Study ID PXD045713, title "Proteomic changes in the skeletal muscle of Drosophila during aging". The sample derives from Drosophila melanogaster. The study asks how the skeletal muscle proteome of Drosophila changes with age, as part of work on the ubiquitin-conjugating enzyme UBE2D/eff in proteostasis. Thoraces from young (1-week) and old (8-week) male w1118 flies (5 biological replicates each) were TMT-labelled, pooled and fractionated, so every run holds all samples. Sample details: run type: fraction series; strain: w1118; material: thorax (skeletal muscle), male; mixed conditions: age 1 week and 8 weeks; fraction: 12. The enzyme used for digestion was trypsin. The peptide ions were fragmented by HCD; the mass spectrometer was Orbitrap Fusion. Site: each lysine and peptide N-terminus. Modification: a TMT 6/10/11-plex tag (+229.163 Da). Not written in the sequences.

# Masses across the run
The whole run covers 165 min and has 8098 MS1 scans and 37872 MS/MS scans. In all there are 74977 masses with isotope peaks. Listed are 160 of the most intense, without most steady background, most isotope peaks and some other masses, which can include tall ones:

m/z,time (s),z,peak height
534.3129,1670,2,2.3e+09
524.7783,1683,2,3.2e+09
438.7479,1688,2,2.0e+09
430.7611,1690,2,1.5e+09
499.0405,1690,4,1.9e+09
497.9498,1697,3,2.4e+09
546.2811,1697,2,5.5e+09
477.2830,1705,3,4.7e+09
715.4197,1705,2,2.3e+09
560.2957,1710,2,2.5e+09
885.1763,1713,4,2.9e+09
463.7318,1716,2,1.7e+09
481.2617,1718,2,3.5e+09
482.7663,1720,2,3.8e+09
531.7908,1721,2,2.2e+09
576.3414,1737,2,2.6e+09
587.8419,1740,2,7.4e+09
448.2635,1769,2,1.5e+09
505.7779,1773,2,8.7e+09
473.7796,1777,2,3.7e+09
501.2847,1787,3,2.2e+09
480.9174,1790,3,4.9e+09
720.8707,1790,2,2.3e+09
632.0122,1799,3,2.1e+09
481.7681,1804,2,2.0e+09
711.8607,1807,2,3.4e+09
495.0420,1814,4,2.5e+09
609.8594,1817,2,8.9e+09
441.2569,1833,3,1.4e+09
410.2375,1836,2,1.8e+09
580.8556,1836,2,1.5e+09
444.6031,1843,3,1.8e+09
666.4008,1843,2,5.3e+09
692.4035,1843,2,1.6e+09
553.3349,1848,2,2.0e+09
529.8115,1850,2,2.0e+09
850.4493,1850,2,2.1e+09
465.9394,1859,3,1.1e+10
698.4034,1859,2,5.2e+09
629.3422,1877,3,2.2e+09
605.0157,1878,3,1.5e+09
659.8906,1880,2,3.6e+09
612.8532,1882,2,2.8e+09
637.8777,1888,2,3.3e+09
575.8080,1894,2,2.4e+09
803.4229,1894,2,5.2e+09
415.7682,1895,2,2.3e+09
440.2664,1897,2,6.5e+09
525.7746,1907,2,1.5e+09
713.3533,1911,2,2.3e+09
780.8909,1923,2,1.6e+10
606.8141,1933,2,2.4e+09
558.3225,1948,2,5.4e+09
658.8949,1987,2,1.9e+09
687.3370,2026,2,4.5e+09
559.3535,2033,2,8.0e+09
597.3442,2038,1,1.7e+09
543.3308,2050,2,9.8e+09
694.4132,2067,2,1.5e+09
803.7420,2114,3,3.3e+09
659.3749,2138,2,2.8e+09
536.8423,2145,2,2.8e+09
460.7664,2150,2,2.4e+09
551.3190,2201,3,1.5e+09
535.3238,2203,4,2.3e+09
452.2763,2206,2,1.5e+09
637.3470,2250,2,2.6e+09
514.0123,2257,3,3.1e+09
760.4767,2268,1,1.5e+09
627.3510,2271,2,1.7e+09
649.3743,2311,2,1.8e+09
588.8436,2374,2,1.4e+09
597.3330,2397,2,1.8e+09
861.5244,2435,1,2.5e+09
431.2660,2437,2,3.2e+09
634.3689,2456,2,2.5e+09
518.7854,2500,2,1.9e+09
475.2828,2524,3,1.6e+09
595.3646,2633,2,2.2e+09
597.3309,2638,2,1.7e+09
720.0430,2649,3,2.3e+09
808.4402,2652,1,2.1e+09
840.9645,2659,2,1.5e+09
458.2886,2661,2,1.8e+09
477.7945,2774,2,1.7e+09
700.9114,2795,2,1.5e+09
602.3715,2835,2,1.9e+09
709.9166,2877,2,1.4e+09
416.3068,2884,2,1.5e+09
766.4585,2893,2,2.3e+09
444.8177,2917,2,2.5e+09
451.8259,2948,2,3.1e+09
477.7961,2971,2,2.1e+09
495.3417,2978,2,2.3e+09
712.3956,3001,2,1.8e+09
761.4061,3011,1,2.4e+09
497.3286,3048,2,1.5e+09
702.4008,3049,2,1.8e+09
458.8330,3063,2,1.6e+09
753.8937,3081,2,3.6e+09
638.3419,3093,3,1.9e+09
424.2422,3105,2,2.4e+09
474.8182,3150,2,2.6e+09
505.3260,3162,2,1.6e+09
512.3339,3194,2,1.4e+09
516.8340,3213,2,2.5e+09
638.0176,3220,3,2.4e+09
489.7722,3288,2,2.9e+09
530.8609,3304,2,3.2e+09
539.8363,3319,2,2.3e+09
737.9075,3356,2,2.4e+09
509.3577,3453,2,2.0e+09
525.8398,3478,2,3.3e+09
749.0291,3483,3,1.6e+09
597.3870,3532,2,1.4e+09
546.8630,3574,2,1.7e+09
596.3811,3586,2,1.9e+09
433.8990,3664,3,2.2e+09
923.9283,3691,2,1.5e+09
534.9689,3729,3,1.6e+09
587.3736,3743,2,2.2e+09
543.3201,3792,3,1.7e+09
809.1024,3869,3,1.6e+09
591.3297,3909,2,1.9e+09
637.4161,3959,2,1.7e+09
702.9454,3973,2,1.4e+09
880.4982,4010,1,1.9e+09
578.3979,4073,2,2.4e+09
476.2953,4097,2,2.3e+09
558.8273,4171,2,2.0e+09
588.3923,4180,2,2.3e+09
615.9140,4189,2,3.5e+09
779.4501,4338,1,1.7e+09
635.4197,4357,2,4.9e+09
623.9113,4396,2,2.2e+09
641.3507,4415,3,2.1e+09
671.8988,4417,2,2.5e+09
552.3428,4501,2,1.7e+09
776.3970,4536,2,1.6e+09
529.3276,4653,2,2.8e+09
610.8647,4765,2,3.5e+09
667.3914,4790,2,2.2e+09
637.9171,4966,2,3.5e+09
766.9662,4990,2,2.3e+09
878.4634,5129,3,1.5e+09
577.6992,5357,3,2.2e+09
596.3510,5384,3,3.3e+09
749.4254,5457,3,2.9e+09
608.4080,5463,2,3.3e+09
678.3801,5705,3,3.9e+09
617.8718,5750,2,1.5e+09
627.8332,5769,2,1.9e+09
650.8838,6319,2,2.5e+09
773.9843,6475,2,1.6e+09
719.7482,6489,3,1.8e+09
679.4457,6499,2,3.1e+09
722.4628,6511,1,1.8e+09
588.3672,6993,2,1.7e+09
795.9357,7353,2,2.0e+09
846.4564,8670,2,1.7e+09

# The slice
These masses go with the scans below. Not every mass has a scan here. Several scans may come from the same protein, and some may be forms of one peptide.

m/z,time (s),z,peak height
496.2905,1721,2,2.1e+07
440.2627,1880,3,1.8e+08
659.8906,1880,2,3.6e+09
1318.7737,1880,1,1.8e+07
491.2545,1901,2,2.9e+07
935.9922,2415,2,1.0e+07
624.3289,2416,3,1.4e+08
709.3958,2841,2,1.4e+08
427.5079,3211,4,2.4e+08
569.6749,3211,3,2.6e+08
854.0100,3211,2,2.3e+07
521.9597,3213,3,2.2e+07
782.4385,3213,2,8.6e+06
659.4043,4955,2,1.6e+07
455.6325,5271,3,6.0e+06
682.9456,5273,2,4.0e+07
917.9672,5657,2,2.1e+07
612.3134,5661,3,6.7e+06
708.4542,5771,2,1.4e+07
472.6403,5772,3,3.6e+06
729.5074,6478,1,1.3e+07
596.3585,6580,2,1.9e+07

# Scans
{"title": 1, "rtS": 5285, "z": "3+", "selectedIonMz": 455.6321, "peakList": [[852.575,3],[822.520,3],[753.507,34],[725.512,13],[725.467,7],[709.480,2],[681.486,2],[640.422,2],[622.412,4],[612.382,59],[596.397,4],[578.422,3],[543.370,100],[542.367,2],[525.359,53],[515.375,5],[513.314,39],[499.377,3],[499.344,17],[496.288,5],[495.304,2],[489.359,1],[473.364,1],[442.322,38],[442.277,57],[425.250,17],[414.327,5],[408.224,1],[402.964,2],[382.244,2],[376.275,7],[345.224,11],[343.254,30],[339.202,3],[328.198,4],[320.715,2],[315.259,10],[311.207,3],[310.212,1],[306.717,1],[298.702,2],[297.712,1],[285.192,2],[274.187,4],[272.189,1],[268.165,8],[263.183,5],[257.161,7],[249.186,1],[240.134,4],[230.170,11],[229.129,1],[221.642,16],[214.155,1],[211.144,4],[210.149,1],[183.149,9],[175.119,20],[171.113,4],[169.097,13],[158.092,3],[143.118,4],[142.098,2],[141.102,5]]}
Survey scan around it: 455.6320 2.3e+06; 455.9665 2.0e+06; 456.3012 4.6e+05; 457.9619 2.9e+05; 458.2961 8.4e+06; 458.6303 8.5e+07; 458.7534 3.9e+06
Match: LVTPIVAPAVR (high)
Protein: Retinin (retinin, Q9VV36)
Identified fragments:
141.102	int(AP-28)
143.118	int(VA-28)
158.092	y1-17
169.097	int(AP)
171.113	int(VA)
175.119	y1
183.149	int(PI-28)
211.144	int(PI)
221.642	y4^2+
230.170	cleaved tag
240.134	int(APA)
257.161	y5^2+
268.165	int(VAP)
274.187	y2
310.212	int(PIV)
315.259	a1
328.198	y3-17
339.202	int(VAPA)
343.254	b1
345.224	y3
414.327	a2
425.250	y4-17
442.277	y4
442.322	b2
496.288	y5-17
513.314	y5
515.375	a3
525.359	b3-18
543.370	b3
612.382	y6
622.412	b4-18
640.422	b4
725.467	y7
725.512	a5
753.507	b5
822.520	y8
852.575	b6

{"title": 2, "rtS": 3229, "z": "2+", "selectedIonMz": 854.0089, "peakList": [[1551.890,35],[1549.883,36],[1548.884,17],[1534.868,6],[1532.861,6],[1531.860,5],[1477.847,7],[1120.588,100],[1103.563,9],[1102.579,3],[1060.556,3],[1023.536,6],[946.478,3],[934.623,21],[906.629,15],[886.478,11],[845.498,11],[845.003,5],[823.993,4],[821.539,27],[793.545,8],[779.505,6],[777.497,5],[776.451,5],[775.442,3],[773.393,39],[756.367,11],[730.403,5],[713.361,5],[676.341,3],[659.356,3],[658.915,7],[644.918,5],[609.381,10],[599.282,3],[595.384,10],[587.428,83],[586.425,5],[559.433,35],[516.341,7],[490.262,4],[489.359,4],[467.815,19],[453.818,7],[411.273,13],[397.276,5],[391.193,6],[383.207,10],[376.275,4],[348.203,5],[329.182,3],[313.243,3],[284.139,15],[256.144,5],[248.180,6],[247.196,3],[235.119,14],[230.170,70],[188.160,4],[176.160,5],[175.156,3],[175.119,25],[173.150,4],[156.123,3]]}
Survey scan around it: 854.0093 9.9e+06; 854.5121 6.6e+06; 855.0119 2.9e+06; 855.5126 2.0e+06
Match: KPHLPWVSER (high)
Protein: Paramyosin, short form (Prm, P35416)
Identified fragments:
175.119	y1
230.170	cleaved tag
235.119	int(PH)
256.144	int(PW-28)
284.139	int(PW)
348.203	int(PHL)
383.207	int(PWV)
391.193	y3
490.262	y4
516.341	b5^2+
559.433	a1
587.428	b1
599.282	int(PWVSE)
609.381	b6^2+
658.915	b7^2+
676.341	y5
730.403	int(PHLPWV)
756.367	y6-17
773.393	y6
793.545	a3
821.539	b3
845.003	precursor-18^2+
845.498	precursor-17^2+
886.478	y7
906.629	a4
934.623	b4
1023.536	y8
1102.579	y9-18
1103.563	y9-17
1120.588	y9

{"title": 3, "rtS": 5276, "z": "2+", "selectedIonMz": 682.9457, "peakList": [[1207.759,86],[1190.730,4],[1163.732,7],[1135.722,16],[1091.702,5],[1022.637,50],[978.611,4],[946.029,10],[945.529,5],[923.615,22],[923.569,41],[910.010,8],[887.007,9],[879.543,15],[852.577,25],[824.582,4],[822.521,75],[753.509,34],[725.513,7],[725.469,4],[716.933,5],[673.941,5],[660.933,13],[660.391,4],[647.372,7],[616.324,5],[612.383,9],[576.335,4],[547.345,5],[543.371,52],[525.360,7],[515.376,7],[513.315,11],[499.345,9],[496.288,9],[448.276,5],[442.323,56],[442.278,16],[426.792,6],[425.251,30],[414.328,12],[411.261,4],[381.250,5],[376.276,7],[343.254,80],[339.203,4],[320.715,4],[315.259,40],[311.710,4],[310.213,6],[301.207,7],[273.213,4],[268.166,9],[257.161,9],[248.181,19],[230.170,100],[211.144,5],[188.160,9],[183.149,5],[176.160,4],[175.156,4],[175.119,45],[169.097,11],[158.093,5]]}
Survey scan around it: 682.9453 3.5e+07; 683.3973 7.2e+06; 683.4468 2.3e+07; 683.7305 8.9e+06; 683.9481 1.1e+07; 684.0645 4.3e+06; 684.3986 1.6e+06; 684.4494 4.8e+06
The same neutral mass as scan 1, at another charge and at about the same time. Recurring here: scan 1's b6, y1, y4, y5, y5^2+, y6, y7 and y8.
Match: LVTPIVAPAVR (high)
Protein: Retinin (retinin, Q9VV36)
Identified fragments:
158.093	y1-17
169.097	int(AP)
175.119	y1
183.149	int(PI-28)
211.144	int(PI)
230.170	cleaved tag
257.161	y5^2+
268.166	int(VAP)
310.213	int(PIV)
315.259	a1
339.203	int(VAPA)
343.254	b1
381.250	int(PIVA)
411.261	int(VTPI)
414.328	a2
425.251	y4-17
442.278	y4
442.323	b2
496.288	y5-17
513.315	y5
515.376	a3
525.360	b3-18
543.371	b3
612.383	y6
673.941	precursor-18^2+
725.469	y7
725.513	a5
753.509	b5
822.521	y8
824.582	a6
852.577	b6
923.569	y9
923.615	b7
1022.637	y10
1091.702	b9

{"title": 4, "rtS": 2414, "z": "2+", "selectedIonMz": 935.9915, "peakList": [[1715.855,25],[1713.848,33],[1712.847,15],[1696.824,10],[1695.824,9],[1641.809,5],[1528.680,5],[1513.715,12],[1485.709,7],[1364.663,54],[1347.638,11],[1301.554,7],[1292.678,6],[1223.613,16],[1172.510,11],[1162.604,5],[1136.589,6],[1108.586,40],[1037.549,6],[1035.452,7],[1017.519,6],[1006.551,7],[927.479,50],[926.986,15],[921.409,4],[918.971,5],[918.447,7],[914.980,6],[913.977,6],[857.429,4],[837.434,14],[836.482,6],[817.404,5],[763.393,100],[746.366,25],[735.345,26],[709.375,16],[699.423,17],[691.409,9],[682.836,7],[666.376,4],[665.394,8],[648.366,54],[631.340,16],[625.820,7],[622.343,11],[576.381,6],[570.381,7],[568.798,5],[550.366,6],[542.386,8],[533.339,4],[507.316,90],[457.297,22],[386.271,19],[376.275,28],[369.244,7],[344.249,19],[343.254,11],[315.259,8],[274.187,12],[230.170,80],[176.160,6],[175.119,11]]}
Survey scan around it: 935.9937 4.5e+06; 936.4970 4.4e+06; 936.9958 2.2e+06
Match: RFDDATVQSDMK (high)
Protein: Heat shock 70 kDa protein cognate 1 (Hsc70-1, P29843)
Identified fragments:
230.170	cleaved tag
376.275	y1
386.271	b1
507.316	y2
533.339	b2
622.343	y3
631.340	b3-17
648.366	b3
682.836	b10^2+
709.375	y4
746.366	b4-17
763.393	b4
817.404	b5-17
837.434	y5
918.447	b6-17
926.986	precursor-18^2+
927.479	precursor-17^2+
1017.519	b7-17
1037.549	y7
1108.586	y8
1162.604	b8
1223.613	y9
1347.638	b10-17
1364.663	b10
1485.709	y11

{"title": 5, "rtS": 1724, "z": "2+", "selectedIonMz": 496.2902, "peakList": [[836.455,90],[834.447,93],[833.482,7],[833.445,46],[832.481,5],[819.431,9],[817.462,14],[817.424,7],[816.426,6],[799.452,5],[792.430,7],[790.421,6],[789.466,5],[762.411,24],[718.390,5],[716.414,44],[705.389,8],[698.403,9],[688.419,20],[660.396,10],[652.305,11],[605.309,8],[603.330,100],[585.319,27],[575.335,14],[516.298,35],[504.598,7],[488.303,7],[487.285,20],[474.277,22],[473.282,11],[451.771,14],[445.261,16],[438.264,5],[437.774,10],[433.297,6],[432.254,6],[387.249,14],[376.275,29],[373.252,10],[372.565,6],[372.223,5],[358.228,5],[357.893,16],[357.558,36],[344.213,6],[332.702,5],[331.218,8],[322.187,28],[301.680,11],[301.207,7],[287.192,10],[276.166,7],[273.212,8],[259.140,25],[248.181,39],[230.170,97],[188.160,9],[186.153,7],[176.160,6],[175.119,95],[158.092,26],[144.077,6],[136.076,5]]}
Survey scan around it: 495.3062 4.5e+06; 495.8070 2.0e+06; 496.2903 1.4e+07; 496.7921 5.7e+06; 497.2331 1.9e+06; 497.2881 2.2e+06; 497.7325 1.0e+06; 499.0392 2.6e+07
Match: GGTASLTR (high)
Protein: Protein Skeletor, isoforms B/C (Skel, Q9VGY6)
Identified fragments:
158.092	y1-17
175.119	y1
230.170	cleaved tag
259.140	y2-17
276.166	y2
287.192	b1
344.213	b2
372.223	y3-17
445.261	b3
487.285	precursor-18^2+
488.303	a4
516.298	b4
575.335	a5
585.319	b5-18
603.330	b5
688.419	a6
698.403	b6-18
705.389	y7
716.414	b6
789.466	a7
799.452	b7-18
817.462	b7

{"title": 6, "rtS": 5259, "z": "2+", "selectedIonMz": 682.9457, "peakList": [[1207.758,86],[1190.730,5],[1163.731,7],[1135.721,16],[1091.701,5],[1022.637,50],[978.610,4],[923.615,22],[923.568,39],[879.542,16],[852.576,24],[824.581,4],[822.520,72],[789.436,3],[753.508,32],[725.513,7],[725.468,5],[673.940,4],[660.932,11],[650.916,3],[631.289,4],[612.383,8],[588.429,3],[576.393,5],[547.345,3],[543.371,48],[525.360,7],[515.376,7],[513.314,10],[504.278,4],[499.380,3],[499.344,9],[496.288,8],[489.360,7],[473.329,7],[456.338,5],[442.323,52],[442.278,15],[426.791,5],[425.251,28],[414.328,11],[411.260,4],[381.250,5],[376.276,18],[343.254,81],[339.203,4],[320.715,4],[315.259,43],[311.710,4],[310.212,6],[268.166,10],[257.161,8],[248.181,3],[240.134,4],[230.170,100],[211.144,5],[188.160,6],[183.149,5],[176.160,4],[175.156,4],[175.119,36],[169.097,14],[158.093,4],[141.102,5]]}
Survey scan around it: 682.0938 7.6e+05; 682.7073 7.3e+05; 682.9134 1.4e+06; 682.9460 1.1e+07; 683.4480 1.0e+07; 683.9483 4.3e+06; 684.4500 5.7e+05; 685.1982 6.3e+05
Same precursor as scan 3 and at about the same time. The peaks in common include that scan's y4, y5, y5^2+, y6, y7, y8, y9 and y10.
Match: LVTPIVAPAVR (high)
Protein: Retinin (retinin, Q9VV36)
Identified fragments:
141.102	int(AP-28)
158.093	y1-17
169.097	int(AP)
175.119	y1
183.149	int(PI-28)
211.144	int(PI)
230.170	cleaved tag
240.134	int(APA)
257.161	y5^2+
268.166	int(VAP)
310.212	int(PIV)
315.259	a1
339.203	int(VAPA)
343.254	b1
381.250	int(PIVA)
411.260	int(VTPI)
414.328	a2
425.251	y4-17
442.278	y4
442.323	b2
496.288	y5-17
513.314	y5
515.376	a3
525.360	b3-18
543.371	b3
612.383	y6
673.940	precursor-18^2+
725.468	y7
725.513	a5
753.508	b5
822.520	y8
824.581	a6
852.576	b6
923.568	y9
923.615	b7
1022.637	y10
1091.701	b9

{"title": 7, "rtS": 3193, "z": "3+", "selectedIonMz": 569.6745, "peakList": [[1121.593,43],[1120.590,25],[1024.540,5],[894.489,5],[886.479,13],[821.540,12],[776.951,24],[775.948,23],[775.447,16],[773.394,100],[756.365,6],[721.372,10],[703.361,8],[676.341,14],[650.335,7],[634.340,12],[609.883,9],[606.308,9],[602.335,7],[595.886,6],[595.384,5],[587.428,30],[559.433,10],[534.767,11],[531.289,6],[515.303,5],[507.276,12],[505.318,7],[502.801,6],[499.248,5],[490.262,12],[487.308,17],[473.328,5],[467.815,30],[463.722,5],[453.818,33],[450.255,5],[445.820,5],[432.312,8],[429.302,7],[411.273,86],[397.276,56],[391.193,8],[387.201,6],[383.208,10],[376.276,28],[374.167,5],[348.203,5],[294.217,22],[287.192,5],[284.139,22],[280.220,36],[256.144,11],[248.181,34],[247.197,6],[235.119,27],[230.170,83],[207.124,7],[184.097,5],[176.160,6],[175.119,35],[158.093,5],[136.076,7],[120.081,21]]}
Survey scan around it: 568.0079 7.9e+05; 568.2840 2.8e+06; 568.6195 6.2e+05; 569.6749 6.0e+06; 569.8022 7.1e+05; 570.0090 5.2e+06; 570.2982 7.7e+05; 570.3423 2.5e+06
Same neutral mass as scan 2, in a different charge state. Recurring here: scan 2's b3, y1, y3, y4, y5, y6, y7 and y9.
Match: KPHLPWVSER (high)
Protein: Paramyosin, short form (Prm, P35416)
Identified fragments:
158.093	y1-17
175.119	y1
230.170	cleaved tag
294.217	b1^2+
348.203	int(PHL)
374.167	y3-17
383.208	int(PWV)
387.201	y6^2+
391.193	y3
411.273	b3^2+
467.815	b4^2+
490.262	y4
559.433	a1
587.428	b1
676.341	y5
756.365	y6-17
773.394	y6
821.540	b3
886.479	y7
1120.590	y9

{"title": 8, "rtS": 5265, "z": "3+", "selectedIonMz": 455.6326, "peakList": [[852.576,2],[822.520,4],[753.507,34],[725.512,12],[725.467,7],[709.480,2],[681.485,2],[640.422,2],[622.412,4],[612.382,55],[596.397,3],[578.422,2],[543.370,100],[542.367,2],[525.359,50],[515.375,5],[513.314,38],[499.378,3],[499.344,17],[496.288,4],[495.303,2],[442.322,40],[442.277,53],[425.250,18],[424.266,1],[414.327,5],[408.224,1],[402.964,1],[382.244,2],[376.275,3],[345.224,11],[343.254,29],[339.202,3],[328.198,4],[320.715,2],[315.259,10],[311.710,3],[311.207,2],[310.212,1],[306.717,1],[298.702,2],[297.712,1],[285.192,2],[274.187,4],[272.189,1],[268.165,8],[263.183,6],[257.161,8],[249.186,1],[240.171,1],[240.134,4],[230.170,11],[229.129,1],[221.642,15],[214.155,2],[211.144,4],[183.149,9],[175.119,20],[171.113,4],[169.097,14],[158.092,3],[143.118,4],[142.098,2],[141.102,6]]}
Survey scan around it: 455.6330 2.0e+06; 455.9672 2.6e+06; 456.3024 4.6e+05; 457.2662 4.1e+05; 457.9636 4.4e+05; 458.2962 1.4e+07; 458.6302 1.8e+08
The same neutral mass as scan 3, in a different charge state and at about the same time. Shared peaks include scan 3's b6, y1, y4, y5, y5^2+, y6, y7 and y8.
Match: LVTPIVAPAVR (high)
Protein: Retinin (retinin, Q9VV36)
Identified fragments:
141.102	int(AP-28)
143.118	int(VA-28)
158.092	y1-17
169.097	int(AP)
171.113	int(VA)
175.119	y1
183.149	int(PI-28)
211.144	int(PI)
221.642	y4^2+
230.170	cleaved tag
240.134	int(APA)
257.161	y5^2+
268.165	int(VAP)
274.187	y2
310.212	int(PIV)
315.259	a1
328.198	y3-17
339.202	int(VAPA)
343.254	b1
345.224	y3
414.327	a2
424.266	y4-18
425.250	y4-17
442.277	y4
442.322	b2
496.288	y5-17
513.314	y5
515.375	a3
525.359	b3-18
543.370	b3
612.382	y6
622.412	b4-18
640.422	b4
725.467	y7
725.512	a5
753.507	b5
822.520	y8
852.576	b6

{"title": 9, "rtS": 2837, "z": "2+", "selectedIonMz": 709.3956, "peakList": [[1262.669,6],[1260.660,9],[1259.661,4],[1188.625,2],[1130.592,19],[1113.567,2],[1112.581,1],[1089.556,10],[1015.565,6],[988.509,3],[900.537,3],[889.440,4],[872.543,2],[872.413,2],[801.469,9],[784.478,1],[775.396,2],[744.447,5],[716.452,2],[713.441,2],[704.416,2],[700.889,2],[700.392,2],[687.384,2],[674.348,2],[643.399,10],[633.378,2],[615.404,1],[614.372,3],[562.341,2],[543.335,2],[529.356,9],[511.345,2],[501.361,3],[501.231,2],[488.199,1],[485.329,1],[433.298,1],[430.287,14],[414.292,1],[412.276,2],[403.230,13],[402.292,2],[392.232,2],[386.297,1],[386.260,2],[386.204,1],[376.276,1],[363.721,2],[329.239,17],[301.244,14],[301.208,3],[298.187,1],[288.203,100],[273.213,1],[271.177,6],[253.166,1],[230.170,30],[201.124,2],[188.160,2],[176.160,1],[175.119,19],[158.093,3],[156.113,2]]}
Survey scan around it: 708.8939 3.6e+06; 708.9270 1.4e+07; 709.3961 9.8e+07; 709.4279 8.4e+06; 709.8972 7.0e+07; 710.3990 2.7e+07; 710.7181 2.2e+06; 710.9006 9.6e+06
Match: VTVNTGVDDIR (high)
Protein: Scavenger receptor class B member 1 (emp, Q8IGY0)
Identified fragments:
158.093	y1-17
175.119	y1
201.124	int(TV)
230.170	cleaved tag
271.177	y2-17
288.203	y2
301.244	a1
329.239	b1
386.204	y3-17
402.292	a2
403.230	y3
412.276	b2-18
430.287	b2
501.231	y4-17
501.361	a3
511.345	b3-18
529.356	b3
615.404	a4
643.399	b4
674.348	y6
700.392	precursor-18^2+
700.889	precursor-17^2+
716.452	a5
744.447	b5
775.396	y7
801.469	b6
872.413	y8-17
872.543	a7
889.440	y8
900.537	b7
988.509	y9
1015.565	b8
1089.556	y10
1112.581	b9-18
1113.567	b9-17
1130.592	b9

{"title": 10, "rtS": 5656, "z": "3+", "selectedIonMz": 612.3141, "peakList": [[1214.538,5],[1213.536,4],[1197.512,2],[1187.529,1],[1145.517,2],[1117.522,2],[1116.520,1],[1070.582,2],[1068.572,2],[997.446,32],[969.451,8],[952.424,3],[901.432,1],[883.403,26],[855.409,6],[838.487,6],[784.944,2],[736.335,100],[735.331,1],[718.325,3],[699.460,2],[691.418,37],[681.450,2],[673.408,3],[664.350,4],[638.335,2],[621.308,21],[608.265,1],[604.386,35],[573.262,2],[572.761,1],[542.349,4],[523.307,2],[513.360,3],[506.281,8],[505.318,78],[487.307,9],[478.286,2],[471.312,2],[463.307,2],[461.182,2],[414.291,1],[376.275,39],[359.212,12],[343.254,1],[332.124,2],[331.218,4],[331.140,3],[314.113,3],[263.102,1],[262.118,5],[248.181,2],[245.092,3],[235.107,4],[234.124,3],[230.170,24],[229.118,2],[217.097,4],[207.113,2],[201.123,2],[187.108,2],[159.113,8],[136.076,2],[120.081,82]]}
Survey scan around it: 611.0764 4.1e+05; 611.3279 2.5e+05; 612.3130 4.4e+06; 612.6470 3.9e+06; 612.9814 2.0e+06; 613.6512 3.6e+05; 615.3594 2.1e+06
Match: EFDDFNFSVEK (high)
Protein: Exocyst complex component 8 (exo84-RA, H1UUJ5)
Identified fragments:
120.081	immonium F
159.113	int(SV-28)
187.108	int(SV)
201.123	int(VE-28)
207.113	int(FS-28)
217.097	int(FS-18)
229.118	int(VE)
230.170	cleaved tag
234.124	int(FN-28)
235.107	int(FS)
262.118	int(FN)
263.102	int(FD)
331.218	a1
359.212	b1
376.275	y1
478.286	a2
487.307	y2-18
505.318	y2
506.281	b2
604.386	y3
621.308	b3
673.408	y4-18
691.418	y4
718.325	b4-18
736.335	b4
838.487	y5
855.409	a5
883.403	b5
969.451	a6
997.446	b6
1213.536	b8-18
1214.538	b8-18 M+1

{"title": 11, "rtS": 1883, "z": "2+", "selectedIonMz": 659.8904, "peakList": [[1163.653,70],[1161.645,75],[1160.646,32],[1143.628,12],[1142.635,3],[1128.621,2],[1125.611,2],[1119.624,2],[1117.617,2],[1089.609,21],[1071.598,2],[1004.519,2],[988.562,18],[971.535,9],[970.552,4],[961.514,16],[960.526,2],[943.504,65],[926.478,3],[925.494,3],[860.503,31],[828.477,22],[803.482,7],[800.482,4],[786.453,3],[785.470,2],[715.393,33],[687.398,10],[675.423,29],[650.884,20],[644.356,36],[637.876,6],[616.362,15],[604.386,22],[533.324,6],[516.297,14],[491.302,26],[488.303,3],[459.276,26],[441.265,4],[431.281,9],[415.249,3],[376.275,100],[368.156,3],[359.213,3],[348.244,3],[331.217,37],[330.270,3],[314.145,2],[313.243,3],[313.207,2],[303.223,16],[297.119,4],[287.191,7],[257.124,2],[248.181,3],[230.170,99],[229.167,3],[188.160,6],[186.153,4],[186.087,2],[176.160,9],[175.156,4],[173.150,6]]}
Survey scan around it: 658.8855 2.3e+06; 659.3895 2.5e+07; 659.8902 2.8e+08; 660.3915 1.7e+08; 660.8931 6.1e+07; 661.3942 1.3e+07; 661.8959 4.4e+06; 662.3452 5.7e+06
Match: TQGQALDK (high)
Protein: Malate dehydrogenase (Mdh1, Q8MQS7)
Identified fragments:
186.087	int(QG)
230.170	cleaved tag
257.124	int(GQA)
303.223	a1
314.145	int(QGQ)
331.217	b1
376.275	y1
431.281	a2
441.265	b2-18
459.276	b2
488.303	a3
491.302	y2
516.297	b3
604.386	y3
616.362	a4
644.356	b4
650.884	precursor-18^2+
675.423	y4
687.398	a5
715.393	b5
785.470	y5-18
786.453	y5-17
800.482	a6
803.482	y5
828.477	b6
860.503	y6
925.494	b7-18
926.478	b7-17
943.504	b7
970.552	y7-18
971.535	y7-17
988.562	y7

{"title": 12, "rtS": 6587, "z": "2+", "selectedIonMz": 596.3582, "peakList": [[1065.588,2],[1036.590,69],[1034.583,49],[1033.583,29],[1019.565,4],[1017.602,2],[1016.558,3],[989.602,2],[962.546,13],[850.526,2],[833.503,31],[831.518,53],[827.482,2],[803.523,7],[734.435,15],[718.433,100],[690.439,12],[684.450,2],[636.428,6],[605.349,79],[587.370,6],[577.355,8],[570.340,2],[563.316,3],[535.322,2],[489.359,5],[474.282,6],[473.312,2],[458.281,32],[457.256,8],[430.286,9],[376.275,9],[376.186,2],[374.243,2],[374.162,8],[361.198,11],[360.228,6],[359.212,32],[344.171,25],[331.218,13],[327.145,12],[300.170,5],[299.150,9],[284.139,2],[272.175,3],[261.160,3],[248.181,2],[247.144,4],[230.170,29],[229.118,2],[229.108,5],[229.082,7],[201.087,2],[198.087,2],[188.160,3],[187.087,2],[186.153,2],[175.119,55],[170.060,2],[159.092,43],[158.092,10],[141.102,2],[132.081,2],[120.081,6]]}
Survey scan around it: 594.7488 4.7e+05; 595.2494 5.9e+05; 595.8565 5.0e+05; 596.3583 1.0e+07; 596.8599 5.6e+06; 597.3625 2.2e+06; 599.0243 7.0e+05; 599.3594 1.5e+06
Match: EVFLLWR (high)
Protein: Transmembrane protein 126 (Tmem126, Q9VLM7)
Identified fragments:
120.081	immonium F
158.092	y1-17
159.092	immonium W
175.119	y1
230.170	cleaved tag
247.144	int(VF)
261.160	int(FL)
272.175	int(LW-28)
300.170	int(LW)
331.218	a1
344.171	y2-17
359.212	b1
360.228	int(VFL)
361.198	y2
374.243	int(FLL)
430.286	a2
457.256	y3-17
458.281	b2
473.312	int(VFLL)
474.282	y3
570.340	y4-17
577.355	a3
587.370	y4
605.349	b3
690.439	a4
718.433	b4
734.435	y5
803.523	a5
831.518	b5
833.503	y6
989.602	a6
1017.602	b6

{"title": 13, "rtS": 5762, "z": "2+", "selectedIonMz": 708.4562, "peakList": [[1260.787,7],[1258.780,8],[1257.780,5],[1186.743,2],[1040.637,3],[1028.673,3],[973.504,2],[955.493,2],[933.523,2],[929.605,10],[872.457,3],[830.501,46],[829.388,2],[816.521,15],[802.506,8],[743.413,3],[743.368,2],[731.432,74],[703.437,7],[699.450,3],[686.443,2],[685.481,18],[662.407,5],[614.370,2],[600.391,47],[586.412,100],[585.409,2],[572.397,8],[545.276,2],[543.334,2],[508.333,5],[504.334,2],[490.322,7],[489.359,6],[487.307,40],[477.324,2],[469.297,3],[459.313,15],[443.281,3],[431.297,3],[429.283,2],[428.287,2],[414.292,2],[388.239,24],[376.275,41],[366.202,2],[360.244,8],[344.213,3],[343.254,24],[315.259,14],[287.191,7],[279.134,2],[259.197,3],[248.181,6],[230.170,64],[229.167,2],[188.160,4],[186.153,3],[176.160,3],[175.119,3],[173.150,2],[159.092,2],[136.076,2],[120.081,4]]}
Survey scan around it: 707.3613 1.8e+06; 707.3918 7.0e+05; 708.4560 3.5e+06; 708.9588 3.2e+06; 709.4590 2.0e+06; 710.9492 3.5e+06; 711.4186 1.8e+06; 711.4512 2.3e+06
Match: GTVIMVPLK (high)
Protein: Myosin heavy chain 95F (jar, Q01989)
Identified fragments:
230.170	cleaved tag
259.197	a1
287.191	b1
360.244	a2
376.275	y1
388.239	b2
459.313	a3
469.297	b3-18
487.307	b3
489.359	y2
572.397	a4
586.412	y3
600.391	b4
685.481	y4
699.450	precursor-18^2+
703.437	a5
731.432	b5
802.506	a6
816.521	y5
830.501	b6
929.605	y6
1028.673	y7
1040.637	b8

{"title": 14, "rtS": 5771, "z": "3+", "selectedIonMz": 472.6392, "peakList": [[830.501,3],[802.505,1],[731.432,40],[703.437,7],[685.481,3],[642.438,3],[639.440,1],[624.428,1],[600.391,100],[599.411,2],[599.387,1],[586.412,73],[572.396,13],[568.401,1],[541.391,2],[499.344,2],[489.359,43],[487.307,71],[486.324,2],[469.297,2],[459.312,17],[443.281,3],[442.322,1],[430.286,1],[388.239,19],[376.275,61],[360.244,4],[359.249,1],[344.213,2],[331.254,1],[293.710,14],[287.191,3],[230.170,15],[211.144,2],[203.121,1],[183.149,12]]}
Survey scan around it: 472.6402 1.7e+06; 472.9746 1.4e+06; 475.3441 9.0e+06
Same neutral mass as scan 13, in a different charge state and at about the same time. The peaks in common include scan 13's b3, b4, b5, b6, y1, y2, y3 and y4.
Match: GTVIMVPLK (high)
Protein: Myosin heavy chain 95F (jar, Q01989)
Identified fragments:
183.149	int(PL-28)
211.144	int(PL)
230.170	cleaved tag
287.191	b1
293.710	y3^2+
359.249	y1-17
360.244	a2
376.275	y1
388.239	b2
459.312	a3
469.297	b3-18
487.307	b3
489.359	y2
568.401	y3-18
572.396	a4
586.412	y3
600.391	b4
685.481	y4
703.437	a5
731.432	b5
802.505	a6
830.501	b6

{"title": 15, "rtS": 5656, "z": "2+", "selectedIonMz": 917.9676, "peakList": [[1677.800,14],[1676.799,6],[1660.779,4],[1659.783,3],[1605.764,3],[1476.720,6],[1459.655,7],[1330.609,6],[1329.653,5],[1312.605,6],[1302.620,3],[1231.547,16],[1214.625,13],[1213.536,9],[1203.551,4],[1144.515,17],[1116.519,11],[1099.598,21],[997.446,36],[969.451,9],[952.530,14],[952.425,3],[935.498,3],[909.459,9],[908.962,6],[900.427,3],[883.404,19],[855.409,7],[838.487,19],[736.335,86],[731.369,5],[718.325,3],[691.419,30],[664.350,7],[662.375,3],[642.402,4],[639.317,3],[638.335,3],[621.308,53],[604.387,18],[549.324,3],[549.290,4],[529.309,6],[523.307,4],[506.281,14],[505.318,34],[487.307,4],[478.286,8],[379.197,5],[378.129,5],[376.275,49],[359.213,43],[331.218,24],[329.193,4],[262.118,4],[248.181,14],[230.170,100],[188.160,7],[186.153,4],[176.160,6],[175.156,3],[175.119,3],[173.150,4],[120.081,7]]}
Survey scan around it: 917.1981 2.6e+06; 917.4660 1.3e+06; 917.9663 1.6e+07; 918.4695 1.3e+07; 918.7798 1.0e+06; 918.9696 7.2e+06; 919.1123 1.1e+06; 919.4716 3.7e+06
The same neutral mass as scan 10, in a different charge state and at about the same time. Recurring here: scan 10's b4, b5, b6, y1, y2, y3, y4 and y5.
Match: EFDDFNFSVEK (high)
Protein: Exocyst complex component 8 (exo84-RA, H1UUJ5)
Identified fragments:
120.081	immonium F
230.170	cleaved tag
262.118	int(FN)
331.218	a1
359.213	b1
376.275	y1
378.129	int(FDD)
478.286	a2
487.307	y2-18
505.318	y2
506.281	b2
604.387	y3
621.308	b3
691.419	y4
718.325	b4-18
736.335	b4
838.487	y5
855.409	a5
883.404	b5
908.962	precursor-18^2+
909.459	precursor-17^2+
935.498	y6-17
952.530	y6
969.451	a6
997.446	b6
1099.598	y7
1116.519	a7
1144.515	b7
1203.551	a8
1213.536	b8-18
1214.625	y8
1231.547	b8
1302.620	a9
1312.605	b9-18
1329.653	y9
1330.609	b9
1459.655	b10
1476.720	y10

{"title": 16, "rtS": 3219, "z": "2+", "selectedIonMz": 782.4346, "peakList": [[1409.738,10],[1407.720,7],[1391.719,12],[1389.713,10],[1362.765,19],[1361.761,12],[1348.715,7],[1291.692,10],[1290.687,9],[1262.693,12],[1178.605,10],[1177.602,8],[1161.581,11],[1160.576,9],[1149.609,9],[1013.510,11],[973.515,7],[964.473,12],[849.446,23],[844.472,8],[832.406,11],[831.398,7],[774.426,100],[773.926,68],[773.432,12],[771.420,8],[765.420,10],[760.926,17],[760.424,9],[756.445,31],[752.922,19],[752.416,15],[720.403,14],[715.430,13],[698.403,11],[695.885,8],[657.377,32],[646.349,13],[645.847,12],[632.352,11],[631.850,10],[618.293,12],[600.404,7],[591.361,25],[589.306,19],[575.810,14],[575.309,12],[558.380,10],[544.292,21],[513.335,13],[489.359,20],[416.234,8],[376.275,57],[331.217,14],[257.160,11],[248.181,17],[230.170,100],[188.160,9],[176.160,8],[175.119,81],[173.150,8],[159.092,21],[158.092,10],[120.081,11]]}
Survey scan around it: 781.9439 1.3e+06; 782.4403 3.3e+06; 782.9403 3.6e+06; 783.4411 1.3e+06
Match: TLRDEEGFLVR (high)
Protein: Myosin heavy chain 95F (jar, Q01989)
Identified fragments:
120.081	immonium F
158.092	y1-17
175.119	y1
230.170	cleaved tag
257.160	y2-17
331.217	b1
589.306	b8^2+
591.361	y5
600.404	b3
645.847	b9^2+
646.349	b9^2+ M+1
698.403	b4-17
715.430	b4
720.403	y6
773.432	precursor-18^2+
773.926	precursor-17^2+
774.426	precursor-17^2+ M+1
844.472	b5
849.446	y7
964.473	y8
973.515	b6
1013.510	b7-17
1149.609	a8
1160.576	b8-17
1161.581	b8-17 M+1
1177.602	b8
1178.605	b8 M+1
1262.693	a9
1290.687	b9
1291.692	b9 M+1

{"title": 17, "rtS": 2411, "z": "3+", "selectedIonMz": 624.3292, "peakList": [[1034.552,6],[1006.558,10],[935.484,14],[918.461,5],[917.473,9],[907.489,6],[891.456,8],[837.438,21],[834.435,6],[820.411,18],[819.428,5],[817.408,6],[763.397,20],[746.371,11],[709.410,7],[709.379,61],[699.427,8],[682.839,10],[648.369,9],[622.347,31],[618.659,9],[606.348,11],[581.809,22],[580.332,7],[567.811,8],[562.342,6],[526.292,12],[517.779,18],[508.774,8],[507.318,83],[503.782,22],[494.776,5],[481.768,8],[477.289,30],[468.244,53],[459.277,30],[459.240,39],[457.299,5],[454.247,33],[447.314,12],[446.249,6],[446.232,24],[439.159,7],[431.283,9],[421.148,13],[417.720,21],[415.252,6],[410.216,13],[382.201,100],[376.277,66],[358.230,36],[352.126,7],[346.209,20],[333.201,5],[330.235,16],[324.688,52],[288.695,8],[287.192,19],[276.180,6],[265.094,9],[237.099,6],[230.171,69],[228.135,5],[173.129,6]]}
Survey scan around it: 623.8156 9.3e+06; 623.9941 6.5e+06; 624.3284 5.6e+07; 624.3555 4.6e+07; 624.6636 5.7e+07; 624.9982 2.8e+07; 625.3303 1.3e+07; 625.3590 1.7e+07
The same neutral mass as scan 4, at another charge and at about the same time. Recurring here: scan 4's b3, b4, b10^2+, y1, y2, y3, y4 and y5.
Match: RFDDATVQSDMK (high)
Protein: Heat shock 70 kDa protein cognate 1 (Hsc70-1, P29843)
Identified fragments:
228.135	int(VQ)
230.171	cleaved tag
324.688	b3^2+
376.277	y1
382.201	b4^2+
410.216	y5-18^2+
417.720	b5^2+
459.240	b6-18^2+
468.244	b6^2+
507.318	y2
508.774	b7-18^2+
517.779	b7^2+
581.809	b8^2+
618.659	precursor-17^3+
622.347	y3
648.369	b3
682.839	b10^2+
709.379	y4
746.371	b4-17
763.397	b4
817.408	b5-17
819.428	y5-18
820.411	y5-17
834.435	b5
837.438	y5
907.489	a6
917.473	b6-18
918.461	b6-17
935.484	b6
1006.558	a7
1034.552	b7

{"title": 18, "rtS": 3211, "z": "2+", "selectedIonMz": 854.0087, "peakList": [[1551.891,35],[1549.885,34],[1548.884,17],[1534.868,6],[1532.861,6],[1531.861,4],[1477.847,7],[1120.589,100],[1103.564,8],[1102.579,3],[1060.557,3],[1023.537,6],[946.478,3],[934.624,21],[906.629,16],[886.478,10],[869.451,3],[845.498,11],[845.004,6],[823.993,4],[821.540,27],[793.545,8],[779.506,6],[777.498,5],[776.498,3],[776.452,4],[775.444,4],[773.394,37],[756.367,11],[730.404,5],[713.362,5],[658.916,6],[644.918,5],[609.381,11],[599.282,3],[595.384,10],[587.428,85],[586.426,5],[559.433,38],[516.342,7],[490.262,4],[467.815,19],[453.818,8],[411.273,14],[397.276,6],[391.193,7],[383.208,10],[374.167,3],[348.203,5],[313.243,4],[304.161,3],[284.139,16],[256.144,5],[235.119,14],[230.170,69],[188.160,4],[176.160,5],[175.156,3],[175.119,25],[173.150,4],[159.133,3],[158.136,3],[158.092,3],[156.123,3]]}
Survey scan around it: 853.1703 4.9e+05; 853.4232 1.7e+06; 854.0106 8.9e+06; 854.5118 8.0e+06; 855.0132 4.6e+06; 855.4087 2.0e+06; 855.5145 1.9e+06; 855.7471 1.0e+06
The same precursor as scan 2 and at about the same time. Shared peaks include scan 2's b7^2+, y1, y3, y4, y6, y7, y8 and y9.
Match: KPHLPWVSER (high)
Protein: Paramyosin, short form (Prm, P35416)
Identified fragments:
158.092	y1-17
175.119	y1
230.170	cleaved tag
235.119	int(PH)
256.144	int(PW-28)
284.139	int(PW)
304.161	y2
348.203	int(PHL)
374.167	y3-17
383.208	int(PWV)
391.193	y3
490.262	y4
516.342	b5^2+
559.433	a1
587.428	b1
599.282	int(PWVSE)
609.381	b6^2+
658.916	b7^2+
730.404	int(PHLPWV)
756.367	y6-17
773.394	y6
793.545	a3
821.540	b3
845.004	precursor-18^2+
845.498	precursor-17^2+
869.451	y7-17
886.478	y7
906.629	a4
934.624	b4
1023.537	y8
1102.579	y9-18
1103.564	y9-17
1120.589	y9

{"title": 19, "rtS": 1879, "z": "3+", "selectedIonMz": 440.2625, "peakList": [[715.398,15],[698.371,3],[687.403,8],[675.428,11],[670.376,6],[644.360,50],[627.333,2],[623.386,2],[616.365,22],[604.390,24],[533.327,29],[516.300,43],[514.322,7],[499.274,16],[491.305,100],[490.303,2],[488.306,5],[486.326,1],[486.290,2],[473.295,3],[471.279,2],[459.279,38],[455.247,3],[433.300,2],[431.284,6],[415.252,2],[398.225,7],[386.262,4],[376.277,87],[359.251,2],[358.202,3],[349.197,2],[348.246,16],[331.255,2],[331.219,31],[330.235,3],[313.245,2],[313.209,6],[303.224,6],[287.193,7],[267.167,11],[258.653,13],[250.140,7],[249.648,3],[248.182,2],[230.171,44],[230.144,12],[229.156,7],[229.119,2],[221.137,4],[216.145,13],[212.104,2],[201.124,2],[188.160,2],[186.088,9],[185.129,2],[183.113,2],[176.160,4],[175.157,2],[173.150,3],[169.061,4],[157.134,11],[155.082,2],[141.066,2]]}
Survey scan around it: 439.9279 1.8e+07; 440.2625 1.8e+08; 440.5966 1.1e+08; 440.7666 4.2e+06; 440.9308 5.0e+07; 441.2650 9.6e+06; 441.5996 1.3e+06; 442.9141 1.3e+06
The same neutral mass as scan 11, in a different charge state and at about the same time. The peaks in common include that scan's b2, b3, b4, b5, y1, y2, y3 and y4.
Match: TQGQALDK (high)
Protein: Malate dehydrogenase (Mdh1, Q8MQS7)
Identified fragments:
157.134	int(AL-28)
185.129	int(AL)
186.088	int(QG)
201.124	int(LD-28)
229.119	int(LD)
230.171	cleaved tag
303.224	a1
331.219	b1
359.251	y1-17
376.277	y1
431.284	a2
459.279	b2
473.295	y2-18
488.306	a3
491.305	y2
499.274	b3-17
516.300	b3
604.390	y3
616.365	a4
627.333	b4-17
644.360	b4
675.428	y4
687.403	a5
698.371	b5-17
715.398	b5

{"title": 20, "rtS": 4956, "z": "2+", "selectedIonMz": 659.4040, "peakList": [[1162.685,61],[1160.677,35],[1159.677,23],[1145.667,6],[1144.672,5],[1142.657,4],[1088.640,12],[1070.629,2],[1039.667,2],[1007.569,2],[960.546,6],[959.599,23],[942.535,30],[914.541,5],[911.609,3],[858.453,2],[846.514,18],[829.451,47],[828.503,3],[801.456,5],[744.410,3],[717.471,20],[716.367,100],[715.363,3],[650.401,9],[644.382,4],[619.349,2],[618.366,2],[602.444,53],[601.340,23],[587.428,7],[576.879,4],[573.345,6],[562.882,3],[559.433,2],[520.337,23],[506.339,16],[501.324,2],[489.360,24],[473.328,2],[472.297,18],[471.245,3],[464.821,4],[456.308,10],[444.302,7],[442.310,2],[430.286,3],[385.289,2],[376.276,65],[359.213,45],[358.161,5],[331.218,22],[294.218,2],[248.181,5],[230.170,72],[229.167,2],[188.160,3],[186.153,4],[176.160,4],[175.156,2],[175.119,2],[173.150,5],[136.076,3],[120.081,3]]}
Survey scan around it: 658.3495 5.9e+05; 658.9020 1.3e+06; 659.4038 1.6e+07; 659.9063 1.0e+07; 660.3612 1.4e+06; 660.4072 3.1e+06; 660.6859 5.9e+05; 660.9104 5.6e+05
Match: ELEDLIK (medium); alternatively EIEDLLK (very low)
These differ only by I and L, which have the same mass.
Protein: Paramyosin, short form (Prm, P35416)
Identified fragments (first sequence):
230.170	cleaved tag
331.218	a1
358.161	int(LED)
359.213	b1
376.276	y1
444.302	a2
471.245	int(LEDL)
472.297	b2
489.360	y2
573.345	a3
601.340	b3
602.444	y3
650.401	precursor-18^2+
716.367	b4
717.471	y4
801.456	a5
828.503	y5-18
829.451	b5
846.514	y5
914.541	a6
942.535	b6
959.599	y6

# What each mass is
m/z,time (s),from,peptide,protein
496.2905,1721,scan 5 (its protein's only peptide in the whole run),GGTASLTR,Skel (rests on one peptide)
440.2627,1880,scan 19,TQGQALDK,Mdh1
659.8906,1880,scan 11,TQGQALDK,Mdh1
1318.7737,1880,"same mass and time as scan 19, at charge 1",TQGQALDK,Mdh1
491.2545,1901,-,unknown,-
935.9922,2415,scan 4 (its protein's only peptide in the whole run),RFDDATVQSDMK,Hsc70-1 (rests on one peptide)
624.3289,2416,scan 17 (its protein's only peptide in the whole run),RFDDATVQSDMK,Hsc70-1 (rests on one peptide)
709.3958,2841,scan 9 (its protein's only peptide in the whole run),VTVNTGVDDIR,emp (rests on one peptide)
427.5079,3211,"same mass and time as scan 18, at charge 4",KPHLPWVSER,Prm
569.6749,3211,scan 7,KPHLPWVSER,Prm
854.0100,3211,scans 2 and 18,KPHLPWVSER,Prm
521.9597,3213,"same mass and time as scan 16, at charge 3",TLRDEEGFLVR,jar
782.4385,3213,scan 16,TLRDEEGFLVR,jar
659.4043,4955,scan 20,ELEDLIK (I or L uncertain),Prm
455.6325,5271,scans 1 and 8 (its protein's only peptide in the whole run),LVTPIVAPAVR,retinin (rests on one peptide)
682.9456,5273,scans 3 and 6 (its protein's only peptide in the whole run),LVTPIVAPAVR,retinin (rests on one peptide)
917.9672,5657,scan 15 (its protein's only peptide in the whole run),EFDDFNFSVEK,exo84-RA (rests on one peptide)
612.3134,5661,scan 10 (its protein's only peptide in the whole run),EFDDFNFSVEK,exo84-RA (rests on one peptide)
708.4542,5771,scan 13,GTVIMVPLK,jar
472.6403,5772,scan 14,GTVIMVPLK,jar
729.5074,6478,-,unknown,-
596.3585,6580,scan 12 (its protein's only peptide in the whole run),EVFLLWR,Tmem126 (rests on one peptide)

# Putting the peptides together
- Scans 2, 7, 18 and 20: 2 peptides of Paramyosin, short form (Prm, P35416). These scans cover residues 48-57 and 136-142 of its 640 residues.
- Scans 13, 14 and 16: 2 peptides of Myosin heavy chain 95F (jar, Q01989). These scans cover residues 404-412 and 570-580 of its 1253 residues.